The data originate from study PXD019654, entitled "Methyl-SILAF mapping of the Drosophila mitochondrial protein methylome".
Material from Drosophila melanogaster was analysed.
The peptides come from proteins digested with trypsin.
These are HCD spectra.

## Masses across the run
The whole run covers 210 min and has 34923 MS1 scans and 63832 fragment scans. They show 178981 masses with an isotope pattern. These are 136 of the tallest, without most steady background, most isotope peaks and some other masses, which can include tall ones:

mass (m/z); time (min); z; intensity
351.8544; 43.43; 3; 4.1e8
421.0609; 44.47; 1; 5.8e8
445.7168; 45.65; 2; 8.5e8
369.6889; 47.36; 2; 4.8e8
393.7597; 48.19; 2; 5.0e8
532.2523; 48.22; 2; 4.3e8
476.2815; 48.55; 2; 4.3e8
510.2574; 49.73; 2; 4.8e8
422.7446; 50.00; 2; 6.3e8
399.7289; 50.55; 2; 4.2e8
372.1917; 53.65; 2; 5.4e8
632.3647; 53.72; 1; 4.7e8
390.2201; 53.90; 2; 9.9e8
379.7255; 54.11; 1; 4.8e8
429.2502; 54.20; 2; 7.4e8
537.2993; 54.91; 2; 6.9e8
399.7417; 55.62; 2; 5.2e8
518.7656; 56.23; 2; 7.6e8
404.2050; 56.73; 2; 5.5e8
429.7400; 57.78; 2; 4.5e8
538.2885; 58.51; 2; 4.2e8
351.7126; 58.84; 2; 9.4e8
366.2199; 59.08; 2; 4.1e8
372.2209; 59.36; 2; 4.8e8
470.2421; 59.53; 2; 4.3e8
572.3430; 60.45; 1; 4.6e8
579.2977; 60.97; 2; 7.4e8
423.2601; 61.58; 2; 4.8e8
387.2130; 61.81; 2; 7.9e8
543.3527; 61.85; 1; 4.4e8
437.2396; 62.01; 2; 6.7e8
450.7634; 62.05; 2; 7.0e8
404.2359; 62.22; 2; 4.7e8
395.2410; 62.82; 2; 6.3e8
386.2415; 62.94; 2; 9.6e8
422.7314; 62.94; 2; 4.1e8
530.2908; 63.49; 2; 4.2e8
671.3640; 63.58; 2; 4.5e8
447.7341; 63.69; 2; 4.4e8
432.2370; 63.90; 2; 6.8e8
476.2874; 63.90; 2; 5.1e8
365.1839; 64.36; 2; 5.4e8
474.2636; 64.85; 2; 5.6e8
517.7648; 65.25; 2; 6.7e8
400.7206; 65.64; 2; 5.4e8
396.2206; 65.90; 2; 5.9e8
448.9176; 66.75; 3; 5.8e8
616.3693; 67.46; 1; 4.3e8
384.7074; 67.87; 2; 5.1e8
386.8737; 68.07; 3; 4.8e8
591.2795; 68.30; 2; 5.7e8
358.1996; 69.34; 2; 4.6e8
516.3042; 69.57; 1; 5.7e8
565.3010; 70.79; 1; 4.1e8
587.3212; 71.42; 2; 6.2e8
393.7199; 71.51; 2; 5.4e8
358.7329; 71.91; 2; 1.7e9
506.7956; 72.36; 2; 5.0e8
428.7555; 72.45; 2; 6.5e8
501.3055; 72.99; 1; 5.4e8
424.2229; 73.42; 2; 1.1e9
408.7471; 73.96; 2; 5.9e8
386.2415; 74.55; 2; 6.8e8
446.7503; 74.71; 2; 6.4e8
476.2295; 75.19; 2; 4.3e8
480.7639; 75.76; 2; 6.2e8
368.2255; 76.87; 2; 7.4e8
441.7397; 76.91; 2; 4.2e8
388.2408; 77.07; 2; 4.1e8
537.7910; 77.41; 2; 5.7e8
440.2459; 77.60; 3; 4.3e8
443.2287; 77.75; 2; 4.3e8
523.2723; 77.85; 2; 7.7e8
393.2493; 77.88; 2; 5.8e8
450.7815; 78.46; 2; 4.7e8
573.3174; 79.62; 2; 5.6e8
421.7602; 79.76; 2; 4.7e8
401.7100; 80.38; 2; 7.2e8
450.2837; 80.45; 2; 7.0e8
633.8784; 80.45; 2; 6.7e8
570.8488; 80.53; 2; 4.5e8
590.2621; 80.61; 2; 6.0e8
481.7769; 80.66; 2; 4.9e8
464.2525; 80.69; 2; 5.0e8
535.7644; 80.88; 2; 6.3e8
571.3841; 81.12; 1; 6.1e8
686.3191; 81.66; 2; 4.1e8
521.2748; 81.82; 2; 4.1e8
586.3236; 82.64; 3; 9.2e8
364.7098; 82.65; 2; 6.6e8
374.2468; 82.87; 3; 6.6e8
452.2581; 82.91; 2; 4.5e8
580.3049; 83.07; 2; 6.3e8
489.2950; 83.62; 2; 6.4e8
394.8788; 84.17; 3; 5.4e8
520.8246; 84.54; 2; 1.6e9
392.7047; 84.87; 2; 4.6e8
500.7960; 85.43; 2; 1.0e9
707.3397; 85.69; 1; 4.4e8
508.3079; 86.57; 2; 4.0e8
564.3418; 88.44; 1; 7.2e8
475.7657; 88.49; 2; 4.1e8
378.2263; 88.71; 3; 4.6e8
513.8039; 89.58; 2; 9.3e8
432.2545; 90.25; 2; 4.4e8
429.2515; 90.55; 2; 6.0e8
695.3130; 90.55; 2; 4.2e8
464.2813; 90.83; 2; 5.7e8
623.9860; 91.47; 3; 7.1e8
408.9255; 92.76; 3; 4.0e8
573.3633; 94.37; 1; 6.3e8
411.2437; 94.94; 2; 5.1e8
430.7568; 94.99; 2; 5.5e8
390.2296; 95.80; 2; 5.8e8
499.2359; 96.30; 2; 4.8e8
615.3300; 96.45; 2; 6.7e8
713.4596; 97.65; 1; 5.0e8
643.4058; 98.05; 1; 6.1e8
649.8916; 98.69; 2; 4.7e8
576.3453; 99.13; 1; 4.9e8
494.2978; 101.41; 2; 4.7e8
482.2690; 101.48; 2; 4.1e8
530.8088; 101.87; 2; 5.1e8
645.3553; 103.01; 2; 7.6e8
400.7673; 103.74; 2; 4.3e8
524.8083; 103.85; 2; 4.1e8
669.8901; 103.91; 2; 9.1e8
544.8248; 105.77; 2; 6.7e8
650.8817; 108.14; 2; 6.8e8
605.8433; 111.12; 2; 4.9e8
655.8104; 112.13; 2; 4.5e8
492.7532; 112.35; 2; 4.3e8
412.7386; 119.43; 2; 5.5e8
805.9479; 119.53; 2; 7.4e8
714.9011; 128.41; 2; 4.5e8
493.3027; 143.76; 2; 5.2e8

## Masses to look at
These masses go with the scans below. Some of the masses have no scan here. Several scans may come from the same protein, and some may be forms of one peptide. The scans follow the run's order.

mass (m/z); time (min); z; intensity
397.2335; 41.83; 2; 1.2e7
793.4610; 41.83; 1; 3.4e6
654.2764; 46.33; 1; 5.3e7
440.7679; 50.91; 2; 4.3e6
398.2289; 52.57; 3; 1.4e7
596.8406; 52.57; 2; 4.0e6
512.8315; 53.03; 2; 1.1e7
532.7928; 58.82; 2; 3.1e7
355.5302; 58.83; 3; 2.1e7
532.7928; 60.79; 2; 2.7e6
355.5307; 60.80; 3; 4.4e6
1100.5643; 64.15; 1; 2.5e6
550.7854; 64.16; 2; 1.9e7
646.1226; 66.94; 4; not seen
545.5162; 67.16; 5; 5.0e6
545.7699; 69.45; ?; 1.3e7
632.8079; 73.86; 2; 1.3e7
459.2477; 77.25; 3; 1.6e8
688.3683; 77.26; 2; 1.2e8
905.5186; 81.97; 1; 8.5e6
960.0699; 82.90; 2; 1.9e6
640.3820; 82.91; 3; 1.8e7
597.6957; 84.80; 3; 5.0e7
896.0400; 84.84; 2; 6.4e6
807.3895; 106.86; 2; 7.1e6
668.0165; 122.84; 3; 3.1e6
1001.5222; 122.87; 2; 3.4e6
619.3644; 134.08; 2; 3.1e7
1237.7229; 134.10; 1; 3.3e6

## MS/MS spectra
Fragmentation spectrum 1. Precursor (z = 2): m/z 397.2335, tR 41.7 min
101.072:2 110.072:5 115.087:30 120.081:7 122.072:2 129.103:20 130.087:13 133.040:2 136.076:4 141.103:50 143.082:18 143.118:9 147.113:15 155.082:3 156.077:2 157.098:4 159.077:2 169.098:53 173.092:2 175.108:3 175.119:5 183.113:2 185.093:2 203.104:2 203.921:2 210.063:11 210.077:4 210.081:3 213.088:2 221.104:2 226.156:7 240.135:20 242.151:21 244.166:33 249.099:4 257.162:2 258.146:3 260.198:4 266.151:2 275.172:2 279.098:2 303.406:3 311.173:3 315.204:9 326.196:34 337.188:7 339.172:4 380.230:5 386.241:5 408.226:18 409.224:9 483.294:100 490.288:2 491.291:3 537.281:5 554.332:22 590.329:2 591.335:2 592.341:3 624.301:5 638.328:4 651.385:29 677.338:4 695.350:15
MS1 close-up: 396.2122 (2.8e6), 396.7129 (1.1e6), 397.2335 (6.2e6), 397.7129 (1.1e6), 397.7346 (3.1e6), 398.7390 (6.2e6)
Interpreted peaks: {"y1 +K": 147.113, "y2 +P": 244.166, "y3 +A": 315.204, "y4 +A": 386.241, "y5 +P": 483.294, "y5++": 242.151, "y6 +A": 554.332, "y7 +P": 651.385, "y7++": 326.196, "b2 +AA": 143.082, "b3 +P": 240.135, "b4 +A": 311.173, "b5 +P": 408.226, "y1-H2O": 129.103, "y1-NH3": 130.087, "y2-H2O": 226.156, "a2": 115.087, "a5": 380.230, "internal AP-CO": 141.103, "internal AP": 169.098, "internal PAP": 266.151, "internal APAP": 337.188}
First choice: AAPAPAAPK
How sure: 99%

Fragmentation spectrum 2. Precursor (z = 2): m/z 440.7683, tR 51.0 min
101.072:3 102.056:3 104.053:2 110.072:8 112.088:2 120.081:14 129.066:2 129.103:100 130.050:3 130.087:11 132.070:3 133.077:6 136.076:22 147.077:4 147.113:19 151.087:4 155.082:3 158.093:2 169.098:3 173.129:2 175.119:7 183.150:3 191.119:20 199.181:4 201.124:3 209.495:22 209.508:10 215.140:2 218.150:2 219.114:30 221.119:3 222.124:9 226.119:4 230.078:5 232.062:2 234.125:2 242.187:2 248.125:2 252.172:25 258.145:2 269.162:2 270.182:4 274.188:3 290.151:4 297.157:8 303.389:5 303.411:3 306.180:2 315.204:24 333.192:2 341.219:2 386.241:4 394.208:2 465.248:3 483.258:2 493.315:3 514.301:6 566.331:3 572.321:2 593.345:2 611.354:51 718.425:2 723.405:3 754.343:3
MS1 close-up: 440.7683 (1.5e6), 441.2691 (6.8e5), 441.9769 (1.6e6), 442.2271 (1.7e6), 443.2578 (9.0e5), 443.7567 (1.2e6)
Interpreted peaks: {"y1 +K": 147.113, "y2 +A": 218.150, "y3 +P": 315.204, "y4 +A": 386.241, "y6 +GA": 514.301, "y7 +P": 611.354, "y7++": 306.180, "b2 +[Formyl]-IK": 270.182, "b6": 566.331, "y1-H2O": 129.103, "y1-NH3": 130.087, "y2-NH3": 201.124, "b2-H2O": 252.172, "a2": 242.187, "internal PGA": 226.119, "internal PGAA": 297.157, "internal PGAAP": 394.208, "internal PGAAPA": 465.248}
First choice: [Formyl]-IKPGAAPAK
How sure: 90%

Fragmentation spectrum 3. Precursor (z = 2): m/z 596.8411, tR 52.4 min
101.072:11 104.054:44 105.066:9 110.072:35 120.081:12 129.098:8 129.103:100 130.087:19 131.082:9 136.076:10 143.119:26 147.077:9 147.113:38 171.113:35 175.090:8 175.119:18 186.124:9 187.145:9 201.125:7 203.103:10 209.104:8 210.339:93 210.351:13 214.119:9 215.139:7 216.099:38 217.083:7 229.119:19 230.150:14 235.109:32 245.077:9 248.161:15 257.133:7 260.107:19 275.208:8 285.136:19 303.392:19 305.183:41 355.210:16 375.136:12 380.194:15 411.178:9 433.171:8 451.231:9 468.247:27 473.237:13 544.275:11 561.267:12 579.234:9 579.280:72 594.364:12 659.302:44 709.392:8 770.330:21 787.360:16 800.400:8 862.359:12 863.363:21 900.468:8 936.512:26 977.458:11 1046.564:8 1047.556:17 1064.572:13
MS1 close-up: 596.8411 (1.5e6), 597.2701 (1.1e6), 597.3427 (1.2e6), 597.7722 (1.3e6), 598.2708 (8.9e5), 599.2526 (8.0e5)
Interpreted peaks: {"y1 +K": 147.113, "y2 +K": 275.208, "y5 +AFT": 594.364, "y6 +D": 709.392, "y8 +NL": 936.512, "y9 +Q": 1064.572, "b9": 1046.564, "y1-H2O": 129.103, "y1-NH3": 130.087, "y9-NH3": 1047.556, "b7-NH3": 800.400, "b8-H2O": 900.468, "b8-NH3++": 451.231, "Q immonium": 101.072, "F immonium": 120.081}
First choice: KQNLDAFTKK
How sure: 90%

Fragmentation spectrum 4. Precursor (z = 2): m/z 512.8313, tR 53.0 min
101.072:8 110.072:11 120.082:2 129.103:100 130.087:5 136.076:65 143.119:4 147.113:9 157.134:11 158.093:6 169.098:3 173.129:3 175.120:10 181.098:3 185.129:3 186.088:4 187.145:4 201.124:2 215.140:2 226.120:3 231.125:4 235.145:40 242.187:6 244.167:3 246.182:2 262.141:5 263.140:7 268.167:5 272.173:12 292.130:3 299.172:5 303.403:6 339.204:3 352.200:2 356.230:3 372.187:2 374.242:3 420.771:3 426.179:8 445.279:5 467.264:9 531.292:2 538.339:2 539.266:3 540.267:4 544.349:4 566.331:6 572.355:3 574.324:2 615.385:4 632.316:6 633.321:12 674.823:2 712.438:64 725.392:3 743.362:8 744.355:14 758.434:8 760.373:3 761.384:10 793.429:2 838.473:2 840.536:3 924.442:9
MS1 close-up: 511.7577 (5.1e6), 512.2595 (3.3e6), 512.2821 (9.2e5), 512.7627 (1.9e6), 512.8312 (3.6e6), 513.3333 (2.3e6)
Interpreted peaks: {"y1 +K": 147.113, "y2 +V": 246.182, "y3 +Q": 374.242, "y4 +A": 445.279, "y5 +V": 544.349, "y6 +A": 615.385, "y7 +P": 712.438, "y8 +K": 840.536, "y8++": 420.771, "b2 +AL": 185.129, "y1-H2O": 129.103, "y1-NH3": 130.087, "y3-H2O": 356.230, "a2": 157.134, "internal PAV": 268.167, "internal VAQ": 299.172, "internal PAVA": 339.204, "internal PAVAQ": 467.264, "internal PAVAQV": 566.331, "Q immonium": 101.072}
First choice: ALKPAVAQVK
How sure: 99%

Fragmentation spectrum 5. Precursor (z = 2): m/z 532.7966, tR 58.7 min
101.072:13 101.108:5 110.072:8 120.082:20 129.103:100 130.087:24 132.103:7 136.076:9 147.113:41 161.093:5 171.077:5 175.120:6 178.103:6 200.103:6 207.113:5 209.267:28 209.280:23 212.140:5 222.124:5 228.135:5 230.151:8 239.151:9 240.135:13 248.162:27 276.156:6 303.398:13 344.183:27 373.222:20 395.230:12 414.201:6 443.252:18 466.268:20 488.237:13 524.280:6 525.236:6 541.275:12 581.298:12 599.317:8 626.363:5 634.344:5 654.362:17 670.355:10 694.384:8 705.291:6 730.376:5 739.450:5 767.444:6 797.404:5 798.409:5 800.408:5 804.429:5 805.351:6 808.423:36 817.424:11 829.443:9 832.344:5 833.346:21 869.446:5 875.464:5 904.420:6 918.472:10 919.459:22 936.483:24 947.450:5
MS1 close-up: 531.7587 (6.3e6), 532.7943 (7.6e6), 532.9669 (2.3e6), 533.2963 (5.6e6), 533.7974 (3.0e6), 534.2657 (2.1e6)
Against scan 3, this peptide measures about 128.09 Da lighter. Shared peaks include scan 3's y1. Shifted by that mass: that scan's b9 to 918.472 (b8 here), y5 to 466.268 (y4 here), y6 to 581.298 (y5 here), y8 to 808.423 (y7 here), y9 to 936.483 (y8 here).
Interpreted peaks: {"y1 +K": 147.113, "y2 +T": 248.162, "y3 +F": 395.230, "y4 +A": 466.268, "y5 +D": 581.298, "y6 +L": 694.384, "y7 +N": 808.423, "y8 +Q": 936.483, "b5": 599.317, "b6 +A": 670.355, "b7 +F": 817.424, "b8 +T": 918.472, "y1-H2O": 129.103, "y1-NH3": 130.087, "y2-H2O": 230.151, "y8-NH3": 919.459, "b2-H2O": 239.151, "b2-NH3": 240.135, "a1": 101.108, "p-NH3++": 524.280, "internal NL": 228.135, "internal NLDA": 414.201, "Q immonium": 101.072, "F immonium": 120.082}
First choice: KQNLDAFTK
How sure: 90%

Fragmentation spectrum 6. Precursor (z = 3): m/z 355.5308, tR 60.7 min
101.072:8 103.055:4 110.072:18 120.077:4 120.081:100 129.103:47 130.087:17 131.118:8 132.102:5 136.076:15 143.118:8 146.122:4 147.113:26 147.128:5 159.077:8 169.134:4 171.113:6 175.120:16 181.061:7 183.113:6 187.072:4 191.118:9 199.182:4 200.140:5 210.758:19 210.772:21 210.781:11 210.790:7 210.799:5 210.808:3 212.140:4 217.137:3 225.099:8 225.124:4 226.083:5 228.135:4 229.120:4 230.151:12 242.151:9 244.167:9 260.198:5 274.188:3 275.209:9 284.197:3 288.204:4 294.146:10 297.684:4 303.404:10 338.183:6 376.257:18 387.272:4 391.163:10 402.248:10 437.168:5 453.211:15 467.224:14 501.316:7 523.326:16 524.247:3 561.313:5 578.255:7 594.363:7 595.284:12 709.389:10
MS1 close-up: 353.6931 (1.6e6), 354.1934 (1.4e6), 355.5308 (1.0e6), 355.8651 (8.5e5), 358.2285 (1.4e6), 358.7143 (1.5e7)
Compared with scan 3, the neutral mass is about 128.10 Da lighter. The peaks in common include that scan's y1, y2, y5 and y6.
Interpreted peaks: {"y1 +K": 147.113, "y2 +K": 275.209, "y3 +T": 376.257, "y4 +F": 523.326, "y5 +A": 594.363, "y5++": 297.684, "y6 +D": 709.389, "y1-H2O": 129.103, "y1-NH3": 130.087, "b2-H2O": 225.099, "b2-NH3": 226.083, "b3-H2O": 338.183, "b4-H2O": 453.211, "b5-H2O": 524.247, "a1": 101.072, "F immonium": 120.081}
First choice: QNLDAFTKK
How sure: 99%

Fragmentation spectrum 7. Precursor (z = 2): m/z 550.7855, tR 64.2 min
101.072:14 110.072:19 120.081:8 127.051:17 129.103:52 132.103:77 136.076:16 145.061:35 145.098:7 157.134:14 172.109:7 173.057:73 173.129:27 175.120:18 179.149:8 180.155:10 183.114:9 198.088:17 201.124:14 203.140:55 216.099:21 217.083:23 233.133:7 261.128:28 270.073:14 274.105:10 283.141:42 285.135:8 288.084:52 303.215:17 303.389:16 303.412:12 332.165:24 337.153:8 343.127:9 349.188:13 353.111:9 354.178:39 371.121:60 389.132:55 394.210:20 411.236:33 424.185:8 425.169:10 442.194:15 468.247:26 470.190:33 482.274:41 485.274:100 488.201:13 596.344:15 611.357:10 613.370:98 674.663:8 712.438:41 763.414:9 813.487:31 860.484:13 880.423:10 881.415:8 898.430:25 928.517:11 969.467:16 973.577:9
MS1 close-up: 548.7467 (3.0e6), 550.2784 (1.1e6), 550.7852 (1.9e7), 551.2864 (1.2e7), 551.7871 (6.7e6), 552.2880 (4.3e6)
Interpreted peaks: {"y1 +L": 132.103, "y2 +A": 203.140, "y5 +PGQ": 485.274, "y6 +K": 613.370, "y7 +V": 712.438, "y8 +T": 813.487, "y9 +D": 928.517, "b2 +DG": 173.057, "b3 +D": 288.084, "b4 +T": 389.132, "b5 +V": 488.201, "b9": 898.430, "b10 +A": 969.467, "y5-NH3": 468.247, "y6-NH3": 596.344, "b3-H2O": 270.073, "b4-H2O": 371.121, "b5-H2O": 470.190, "b9-H2O": 880.423, "a2": 145.061, "internal TV-CO": 173.129, "internal TV-H2O": 183.114, "internal TV": 201.124, "internal DT": 217.083, "internal GDT": 274.105, "internal PGQ": 283.141, "internal PGQA": 354.178, "internal KPGQ": 411.236, "Q immonium": 101.072}
First choice: DGDTVKPGQAL
How sure: 99%

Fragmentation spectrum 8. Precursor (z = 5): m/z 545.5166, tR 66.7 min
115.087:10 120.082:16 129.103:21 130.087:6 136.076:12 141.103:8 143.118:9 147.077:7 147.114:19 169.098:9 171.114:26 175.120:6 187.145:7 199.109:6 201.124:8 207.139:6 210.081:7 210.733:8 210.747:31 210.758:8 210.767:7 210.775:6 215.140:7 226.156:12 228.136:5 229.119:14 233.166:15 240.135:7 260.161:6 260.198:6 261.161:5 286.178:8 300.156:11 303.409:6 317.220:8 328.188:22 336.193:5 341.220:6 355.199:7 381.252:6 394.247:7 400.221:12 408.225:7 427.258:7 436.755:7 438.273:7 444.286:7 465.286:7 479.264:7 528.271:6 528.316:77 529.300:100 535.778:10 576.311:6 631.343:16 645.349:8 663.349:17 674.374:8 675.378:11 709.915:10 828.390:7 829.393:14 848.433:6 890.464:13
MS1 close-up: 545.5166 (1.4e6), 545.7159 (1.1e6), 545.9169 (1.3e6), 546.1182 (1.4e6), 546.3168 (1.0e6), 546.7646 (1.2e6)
Interpreted peaks: {"y1 +K": 147.114, "y3 +PP": 341.220, "y3++": 171.114, "y4 +P": 438.273, "y15++": 709.915, "b3 +AAP": 240.135, "b5 +AP": 408.225, "b6 +A": 479.264, "y1-H2O": 129.103, "y1-NH3": 130.087, "y2-H2O": 226.156, "a2": 115.087}
First choice: AAPAPAAAPKPAPPPPAAGAPKPPPPPPPK
How sure: 60%
Competing matches: something unlisted, probability 40%

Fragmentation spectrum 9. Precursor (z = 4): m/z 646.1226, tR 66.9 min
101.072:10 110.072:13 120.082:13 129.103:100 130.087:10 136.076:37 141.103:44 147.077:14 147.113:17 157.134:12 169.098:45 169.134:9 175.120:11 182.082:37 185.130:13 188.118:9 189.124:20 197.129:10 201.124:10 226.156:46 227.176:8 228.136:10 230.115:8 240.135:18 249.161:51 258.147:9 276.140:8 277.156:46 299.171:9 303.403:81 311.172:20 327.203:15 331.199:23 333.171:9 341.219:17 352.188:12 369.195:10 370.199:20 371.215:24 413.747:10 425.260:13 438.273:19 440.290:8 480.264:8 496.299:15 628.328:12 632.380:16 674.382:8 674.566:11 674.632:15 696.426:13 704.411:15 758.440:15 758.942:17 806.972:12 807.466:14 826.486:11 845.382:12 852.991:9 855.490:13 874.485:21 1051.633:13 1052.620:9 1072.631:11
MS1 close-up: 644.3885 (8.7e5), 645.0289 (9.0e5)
Interpreted peaks: {"y1 +K": 147.113, "y3 +PP": 341.219, "y4 +P": 438.273, "y6 +PP": 632.380, "y8 +PP": 826.486, "y8++": 413.747, "y10 +PK": 1051.633, "y16++": 758.440, "y17++ +P": 806.972, "y18++ +P": 855.490, "b2 +PA": 169.098, "b8": 704.411, "y1-H2O": 129.103, "y1-NH3": 130.087, "y2-H2O": 226.156, "a2": 141.103, "internal APA": 240.135, "internal APAA": 311.172, "y16++ M+1": 758.942}
First choice: PAPAAAPKPAPPPPAAGAPKPPPPPPPK
How sure: 90%

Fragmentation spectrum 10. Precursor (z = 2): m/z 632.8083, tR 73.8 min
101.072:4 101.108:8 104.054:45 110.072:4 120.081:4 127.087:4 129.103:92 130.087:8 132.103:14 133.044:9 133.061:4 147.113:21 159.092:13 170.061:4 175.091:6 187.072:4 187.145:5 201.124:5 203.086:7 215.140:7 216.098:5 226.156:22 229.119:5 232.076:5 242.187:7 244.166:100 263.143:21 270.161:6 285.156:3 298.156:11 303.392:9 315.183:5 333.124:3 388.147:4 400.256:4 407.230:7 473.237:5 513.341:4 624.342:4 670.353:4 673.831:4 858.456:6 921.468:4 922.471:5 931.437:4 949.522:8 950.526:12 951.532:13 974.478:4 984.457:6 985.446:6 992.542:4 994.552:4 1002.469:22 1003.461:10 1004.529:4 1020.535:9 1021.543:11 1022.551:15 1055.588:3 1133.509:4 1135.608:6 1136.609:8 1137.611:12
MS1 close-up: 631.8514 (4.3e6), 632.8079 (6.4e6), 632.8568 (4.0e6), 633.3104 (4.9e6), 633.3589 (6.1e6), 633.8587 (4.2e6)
Interpreted peaks: {"y1 +L": 132.103, "y2 +M": 263.143, "b2 +LK": 242.187, "b6": 670.353, "b8 +TC[Carbamidomethyl]": 931.437, "b9 +A": 1002.469, "b10 +M": 1133.509, "b9-H2O": 984.457, "b9-NH3": 985.446, "a9": 974.478, "Q immonium": 101.072, "K immonium": 101.108, "M immonium": 104.054, "C(cam) immonium": 133.044}
First choice: LKDAQNTC[Carbamidomethyl]AML
How sure: 99%

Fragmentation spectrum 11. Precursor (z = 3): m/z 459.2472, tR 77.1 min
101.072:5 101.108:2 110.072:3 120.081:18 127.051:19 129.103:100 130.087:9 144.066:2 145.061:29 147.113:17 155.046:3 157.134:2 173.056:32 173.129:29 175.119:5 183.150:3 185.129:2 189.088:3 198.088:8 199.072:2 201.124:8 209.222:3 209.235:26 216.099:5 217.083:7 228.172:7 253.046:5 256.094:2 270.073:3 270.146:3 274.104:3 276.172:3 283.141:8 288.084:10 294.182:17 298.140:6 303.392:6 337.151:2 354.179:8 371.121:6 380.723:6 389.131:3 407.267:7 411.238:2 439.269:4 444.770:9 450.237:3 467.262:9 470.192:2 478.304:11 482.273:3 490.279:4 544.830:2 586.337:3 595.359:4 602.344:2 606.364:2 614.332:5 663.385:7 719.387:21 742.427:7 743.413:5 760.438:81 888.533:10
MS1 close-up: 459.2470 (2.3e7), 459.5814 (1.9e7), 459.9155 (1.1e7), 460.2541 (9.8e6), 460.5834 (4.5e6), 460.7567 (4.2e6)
Compared with scan 7, the neutral mass is about 275.16 Da heavier. The peaks in common include that scan's b2, b3 and b4. Shifted by that mass: scan 7's y1 to 407.267 (y3 here), y2 to 478.304 (y4 here), y5 to 760.438 (y7 here), y6 to 888.533 (y8 here).
Interpreted peaks: {"y1 +K": 147.113, "y2 +F": 294.182, "y3 +L": 407.267, "y4 +A": 478.304, "y5 +Q": 606.364, "y6 +G": 663.385, "y7 +P": 760.438, "y7++": 380.723, "y8 +K": 888.533, "y8++": 444.770, "y10++ +TV": 544.830, "y11++ +D": 602.344, "b2 +DG": 173.056, "b3 +D": 288.084, "b4 +T": 389.131, "y1-H2O": 129.103, "y1-NH3": 130.087, "y2-H2O": 276.172, "y7-NH3": 743.413, "b2-H2O": 155.046, "b3-H2O": 270.073, "b4-H2O": 371.121, "b5-H2O": 470.192, "a2": 145.061, "internal AL-CO": 157.134, "internal TV-CO": 173.129, "internal AL": 185.129, "internal DT-CO": 189.088, "internal DT-H2O": 199.072, "internal TV": 201.124, "internal DT": 217.083, "internal VK": 228.172, "internal GDT-H2O": 256.094, "internal GDT": 274.104, "internal PGQ": 283.141, "internal PGQA": 354.179, "internal KPGQ": 411.238, "internal PGQAL": 467.262, "internal PGQALF": 614.332, "Q immonium": 101.072, "K immonium": 101.108, "F immonium": 120.081}
First choice: DGDTVKPGQALFK
How sure: 99%

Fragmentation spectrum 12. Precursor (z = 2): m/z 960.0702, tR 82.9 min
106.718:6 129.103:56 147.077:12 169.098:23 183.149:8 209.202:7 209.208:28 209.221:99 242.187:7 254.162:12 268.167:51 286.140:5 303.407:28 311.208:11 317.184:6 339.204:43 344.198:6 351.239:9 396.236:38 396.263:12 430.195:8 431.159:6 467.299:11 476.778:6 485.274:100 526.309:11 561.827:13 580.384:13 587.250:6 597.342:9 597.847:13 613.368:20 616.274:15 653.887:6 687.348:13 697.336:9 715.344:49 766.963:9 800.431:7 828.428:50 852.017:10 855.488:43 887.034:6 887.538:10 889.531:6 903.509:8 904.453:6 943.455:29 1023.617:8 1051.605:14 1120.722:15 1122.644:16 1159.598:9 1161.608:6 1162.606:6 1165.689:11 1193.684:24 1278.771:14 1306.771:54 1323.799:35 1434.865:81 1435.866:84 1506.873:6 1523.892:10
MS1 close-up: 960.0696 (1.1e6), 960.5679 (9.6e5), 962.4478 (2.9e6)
Interpreted peaks: {"y1 +Q": 147.077, "y3 +VA": 317.184, "y5 +PA": 485.274, "y6 +K": 613.368, "y16": 1523.892, "b4": 396.236, "b9": 855.488, "b10++ +P": 476.778, "b11 +V": 1051.605, "b11++": 526.309, "b12 +A": 1122.644, "b12++": 561.827, "b13 +A": 1193.684, "b13++": 597.342, "b14 +L": 1306.771, "b14++": 653.887, "b15 +K": 1434.865, "b19++": 887.034, "y16-NH3": 1506.873, "a11": 1023.617, "a13": 1165.689, "a14": 1278.771, "internal APV": 268.167, "internal APVA": 339.204, "internal KPAV": 396.263, "internal PVAALK": 580.384, "b13++ M+1": 597.847, "b19++ M+1": 887.538, "b15 M+1": 1435.866}
First choice: AAPRPPPPAPVAALKPAVAQ
How sure: 99%

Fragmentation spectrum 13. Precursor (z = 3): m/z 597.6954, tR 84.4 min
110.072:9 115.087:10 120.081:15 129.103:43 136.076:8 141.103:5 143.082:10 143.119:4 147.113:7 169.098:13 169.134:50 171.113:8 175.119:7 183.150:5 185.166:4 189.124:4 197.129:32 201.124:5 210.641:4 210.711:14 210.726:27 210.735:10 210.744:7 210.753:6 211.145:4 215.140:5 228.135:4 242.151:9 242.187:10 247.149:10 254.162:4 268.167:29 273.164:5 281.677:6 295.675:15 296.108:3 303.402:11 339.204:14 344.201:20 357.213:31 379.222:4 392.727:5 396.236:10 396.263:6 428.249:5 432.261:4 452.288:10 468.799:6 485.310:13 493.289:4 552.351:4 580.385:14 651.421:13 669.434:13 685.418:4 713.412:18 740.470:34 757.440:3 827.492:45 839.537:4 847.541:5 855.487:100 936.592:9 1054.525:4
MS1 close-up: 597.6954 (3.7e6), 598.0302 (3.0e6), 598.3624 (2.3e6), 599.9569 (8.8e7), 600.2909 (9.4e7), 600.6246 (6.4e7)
Against scan 12, this peptide measures about 128.06 Da lighter. The peaks in common include that scan's b4 and b9. Moved by the same mass: scan 12's y3 to 189.124 (y2 here), y5 to 357.213 (y4 here), y6 to 485.310 (y5 here).
Interpreted peaks: {"y2 +VA": 189.124, "y4 +PA": 357.213, "y5 +K": 485.310, "y7 +AL": 669.434, "y8 +A": 740.470, "y9 +V": 839.537, "y10 +P": 936.592, "y10++": 468.799, "b2 +AA": 143.082, "b4 +PR": 396.236, "b5 +P": 493.289, "b5++": 247.149, "b6++ +P": 295.675, "b7++ +P": 344.201, "b8++ +P": 392.727, "b9 +A": 855.487, "b9++": 428.249, "y2-H2O": 171.113, "y3-H2O": 242.151, "y4-H2O": 339.204, "a2": 115.087, "a9": 827.492, "internal APV": 268.167, "internal KPAV": 396.263, "internal PVAAL": 452.288, "internal PVAALK": 580.385}
First choice: AAPRPPPPAPVAALKPAVA
How sure: 99%

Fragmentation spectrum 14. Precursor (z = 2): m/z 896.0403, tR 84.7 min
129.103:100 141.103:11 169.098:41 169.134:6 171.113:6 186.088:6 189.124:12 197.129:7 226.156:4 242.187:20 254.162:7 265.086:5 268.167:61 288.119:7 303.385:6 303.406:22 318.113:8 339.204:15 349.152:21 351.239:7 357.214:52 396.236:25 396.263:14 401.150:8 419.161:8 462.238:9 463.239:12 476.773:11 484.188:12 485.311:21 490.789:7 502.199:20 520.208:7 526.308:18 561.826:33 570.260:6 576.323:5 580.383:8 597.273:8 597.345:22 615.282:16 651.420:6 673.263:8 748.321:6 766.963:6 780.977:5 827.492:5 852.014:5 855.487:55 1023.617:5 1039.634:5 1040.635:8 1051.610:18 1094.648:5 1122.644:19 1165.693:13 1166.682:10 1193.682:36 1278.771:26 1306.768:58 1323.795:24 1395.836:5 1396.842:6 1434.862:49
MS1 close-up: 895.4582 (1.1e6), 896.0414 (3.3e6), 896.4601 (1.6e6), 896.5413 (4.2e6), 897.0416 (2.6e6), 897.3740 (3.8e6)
The same neutral mass as scan 13, in a different charge state and at about the same time. Recurring here: that scan's b4, b9, y2, y4 and y5.
Interpreted peaks: {"y2 +VA": 189.124, "y4 +PA": 357.214, "y5 +K": 485.311, "y15": 1395.836, "b4": 396.236, "b9": 855.487, "b10++ +P": 476.773, "b11 +V": 1051.610, "b11++": 526.308, "b12 +A": 1122.644, "b12++": 561.826, "b13 +A": 1193.682, "b13++": 597.345, "b14 +L": 1306.768, "b15 +K": 1434.862, "y2-H2O": 171.113, "y4-H2O": 339.204, "y18-NH3++": 852.014, "a9": 827.492, "a11": 1023.617, "a12": 1094.648, "a13": 1165.693, "a14": 1278.771, "internal AP-CO": 141.103, "internal AP": 169.098, "internal PV-CO": 169.134, "internal PV": 197.129, "internal KP": 226.156, "internal LK": 242.187, "internal PR": 254.162, "internal APV": 268.167, "internal KPAV": 396.263, "internal PVAALK": 580.383, "y15 M+1": 1396.842}
First choice: AAPRPPPPAPVAALKPAVA
How sure: 99%

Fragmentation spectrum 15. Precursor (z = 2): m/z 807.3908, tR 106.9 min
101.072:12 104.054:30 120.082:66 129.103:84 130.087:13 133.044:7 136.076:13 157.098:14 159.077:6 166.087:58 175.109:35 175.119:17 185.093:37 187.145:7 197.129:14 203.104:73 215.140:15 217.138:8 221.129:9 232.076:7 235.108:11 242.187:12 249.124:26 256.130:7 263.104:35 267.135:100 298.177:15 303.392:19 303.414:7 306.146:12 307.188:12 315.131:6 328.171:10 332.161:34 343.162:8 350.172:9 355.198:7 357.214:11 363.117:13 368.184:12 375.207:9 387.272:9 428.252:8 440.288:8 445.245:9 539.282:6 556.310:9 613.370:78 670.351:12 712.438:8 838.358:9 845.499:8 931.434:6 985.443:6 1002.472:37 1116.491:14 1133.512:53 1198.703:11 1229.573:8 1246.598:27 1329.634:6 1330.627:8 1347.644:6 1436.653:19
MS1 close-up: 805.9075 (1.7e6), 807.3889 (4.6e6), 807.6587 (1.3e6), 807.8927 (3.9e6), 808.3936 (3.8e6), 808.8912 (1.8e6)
Compared with scan 10, this peptide measures about 349.16 Da heavier. The peaks in common include scan 10's b2, b6, b8, b9 and b10.
Interpreted peaks: {"y1 +F": 166.087, "y2 +T": 267.135, "y3 +T": 368.184, "b2 +LK": 242.187, "b3 +D": 357.214, "b4 +A": 428.252, "b5 +Q": 556.310, "b6 +N": 670.351, "b8 +TC[Carbamidomethyl]": 931.434, "b9 +A": 1002.472, "b10 +M": 1133.512, "b11 +L": 1246.598, "b12 +T": 1347.644, "y2-H2O": 249.124, "y3-H2O": 350.172, "b5-NH3": 539.282, "b9-NH3": 985.443, "b10-NH3": 1116.491, "b11-NH3": 1229.573, "b12-H2O": 1329.634, "b12-NH3": 1330.627, "internal TT-CO": 175.109, "internal TT-H2O": 185.093, "internal LT-CO": 187.145, "internal LT-H2O": 197.129, "internal TT": 203.104, "internal LT": 215.140, "internal C[Carbamidomethyl]A": 232.076, "internal DAQ": 315.131, "internal C[Carbamidomethyl]AM": 363.117, "Q immonium": 101.072, "M immonium": 104.054, "F immonium": 120.082, "C(cam) immonium": 133.044}
First choice: LKDAQNTC[Carbamidomethyl]AMLTTF
How sure: 98%

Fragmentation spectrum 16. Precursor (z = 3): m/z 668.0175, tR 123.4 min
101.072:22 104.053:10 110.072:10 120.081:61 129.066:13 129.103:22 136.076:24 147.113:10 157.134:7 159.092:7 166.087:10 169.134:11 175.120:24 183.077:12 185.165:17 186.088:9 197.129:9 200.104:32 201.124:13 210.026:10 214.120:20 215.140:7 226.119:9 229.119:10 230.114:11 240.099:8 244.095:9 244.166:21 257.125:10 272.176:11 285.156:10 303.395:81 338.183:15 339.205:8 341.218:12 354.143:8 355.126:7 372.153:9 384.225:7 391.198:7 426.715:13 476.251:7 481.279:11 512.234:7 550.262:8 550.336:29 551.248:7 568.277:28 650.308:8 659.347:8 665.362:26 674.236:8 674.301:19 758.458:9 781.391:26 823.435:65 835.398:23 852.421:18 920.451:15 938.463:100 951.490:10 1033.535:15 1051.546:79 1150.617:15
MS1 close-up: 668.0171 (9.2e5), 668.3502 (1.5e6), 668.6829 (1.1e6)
Interpreted peaks: {"y1 +R": 175.120, "y2 +Y": 338.183, "y4 +IV": 550.336, "y5 +D": 665.362, "y7 +GT": 823.435, "y8 +D": 938.463, "y9 +I": 1051.546, "y10 +V": 1150.617, "b2 +QD": 244.095, "b3 +Q": 372.153, "b5 +PV": 568.277, "b7 +VN": 781.391, "b8 +A": 852.421, "b9 +V": 951.490, "y8-H2O": 920.451, "y9-H2O": 1033.535, "y12-H2O++": 659.347, "b3-H2O": 354.143, "b3-NH3": 355.126, "b5-H2O": 550.262, "b5-NH3": 551.248, "b6-NH3": 650.308, "b8-NH3": 835.398, "a1": 101.072, "internal PV-CO": 169.134, "internal NA": 186.088, "internal PV": 197.129, "internal ID-CO": 201.124, "internal VN": 214.120, "internal QP": 226.119, "internal ID": 229.119, "internal VNA": 285.156, "internal VVNA": 384.225, "internal PVVNA": 481.279, "Y immonium": 136.076}
First choice: QDQPVVNAVIDGTDIVYR
How sure: 99%

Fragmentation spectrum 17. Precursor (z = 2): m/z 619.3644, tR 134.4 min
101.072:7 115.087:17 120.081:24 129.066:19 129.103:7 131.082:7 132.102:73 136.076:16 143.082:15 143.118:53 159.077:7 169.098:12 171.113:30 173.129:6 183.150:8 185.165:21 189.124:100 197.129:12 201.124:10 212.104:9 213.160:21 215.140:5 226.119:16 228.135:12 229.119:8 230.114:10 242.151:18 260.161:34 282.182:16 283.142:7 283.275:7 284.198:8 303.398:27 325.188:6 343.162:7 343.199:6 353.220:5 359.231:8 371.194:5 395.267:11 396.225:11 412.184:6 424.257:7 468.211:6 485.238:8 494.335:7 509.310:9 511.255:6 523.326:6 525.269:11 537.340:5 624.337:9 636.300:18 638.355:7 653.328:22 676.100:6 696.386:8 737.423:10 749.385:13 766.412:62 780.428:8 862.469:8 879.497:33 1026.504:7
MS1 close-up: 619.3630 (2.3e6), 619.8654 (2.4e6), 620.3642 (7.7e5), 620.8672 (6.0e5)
Interpreted peaks: {"y1 +L": 132.102, "y2 +G": 189.124, "y3 +A": 260.161, "y4 +V": 359.231, "b2 +AA": 143.082, "b3 +V": 242.151, "b4 +E": 371.194, "b5 +N": 485.238, "b7 +PA": 653.328, "b8 +I": 766.412, "b9 +I": 879.497, "y2-H2O": 171.113, "b5-NH3": 468.211, "b7-NH3": 636.300, "b8-NH3": 749.385, "b9-NH3": 862.469, "a2": 115.087, "a4": 343.199, "internal AG-CO": 101.072, "internal AG": 129.066, "internal PA": 169.098, "internal IV-CO": 185.165, "internal VE-CO": 201.124, "internal NP": 212.104, "internal IV": 213.160, "internal VAG": 228.135, "internal VE": 229.119, "internal PAI": 282.182, "internal NPA": 283.142, "internal IVA": 284.198, "internal VEN": 343.162, "internal PAII": 395.267, "internal NPAI": 396.225, "internal ENPA": 412.184, "internal PAIIV": 494.335}
First choice: AAVENPAIIVAGL
How sure: 99%

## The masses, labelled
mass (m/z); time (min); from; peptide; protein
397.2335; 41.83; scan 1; AAPAPAAPK; Dlst
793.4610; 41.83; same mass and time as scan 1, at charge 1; AAPAPAAPK; Dlst
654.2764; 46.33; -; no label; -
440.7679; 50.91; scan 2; [Formyl]-IKPGAAPAK; Dlst
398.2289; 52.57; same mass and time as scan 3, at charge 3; KQNLDAFTKK; Dlst
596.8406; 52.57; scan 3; KQNLDAFTKK; Dlst
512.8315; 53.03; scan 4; ALKPAVAQVK; Dlst
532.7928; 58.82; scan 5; KQNLDAFTK; Dlst
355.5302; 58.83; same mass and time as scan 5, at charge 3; KQNLDAFTK; Dlst
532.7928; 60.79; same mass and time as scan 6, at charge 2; QNLDAFTKK; Dlst
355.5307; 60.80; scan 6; QNLDAFTKK; Dlst
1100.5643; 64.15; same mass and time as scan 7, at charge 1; DGDTVKPGQAL; Dlst
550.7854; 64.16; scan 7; DGDTVKPGQAL; Dlst
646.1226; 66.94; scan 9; PAPAAAPKPAPPPPAAGAPKPPPPPPPK; Dlst
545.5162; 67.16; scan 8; AAPAPAAAPKPAPPPPAAGAPKPPPPPPPK (uncertain); Dlst, if the peptide is right
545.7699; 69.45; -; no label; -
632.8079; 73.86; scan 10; LKDAQNTC[Carbamidomethyl]AML; Dlst
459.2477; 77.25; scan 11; DGDTVKPGQALFK; Dlst
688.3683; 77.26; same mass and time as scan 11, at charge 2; DGDTVKPGQALFK; Dlst
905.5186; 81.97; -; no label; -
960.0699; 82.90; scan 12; AAPRPPPPAPVAALKPAVAQ; Dlst
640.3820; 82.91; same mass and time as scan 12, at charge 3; AAPRPPPPAPVAALKPAVAQ; Dlst
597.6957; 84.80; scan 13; AAPRPPPPAPVAALKPAVA; Dlst
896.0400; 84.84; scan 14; AAPRPPPPAPVAALKPAVA; Dlst
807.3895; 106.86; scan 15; LKDAQNTC[Carbamidomethyl]AMLTTF; Dlst
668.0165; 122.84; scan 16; QDQPVVNAVIDGTDIVYR; Dlst
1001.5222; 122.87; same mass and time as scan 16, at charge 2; QDQPVVNAVIDGTDIVYR; Dlst
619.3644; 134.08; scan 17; AAVENPAIIVAGL; Dlst
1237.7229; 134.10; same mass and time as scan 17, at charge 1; AAVENPAIIVAGL; Dlst

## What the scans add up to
- Scans 1, 2, 3, 4, 5, 6, 7, 9, 10, 11, 12, 13, 14, 15, 16 and 17: 15 peptides of Dihydrolipoyllysine-residue succinyltransferase component of 2-oxoglutarate dehydrogenase complex, mitochondrial (Dlst, Q9VGQ1). These scans cover residues 136-157, 163-171, 174-223, 255-268, 281-290, 310-327 and 456-468 of its 468 residues. Scan 8 may belong here too.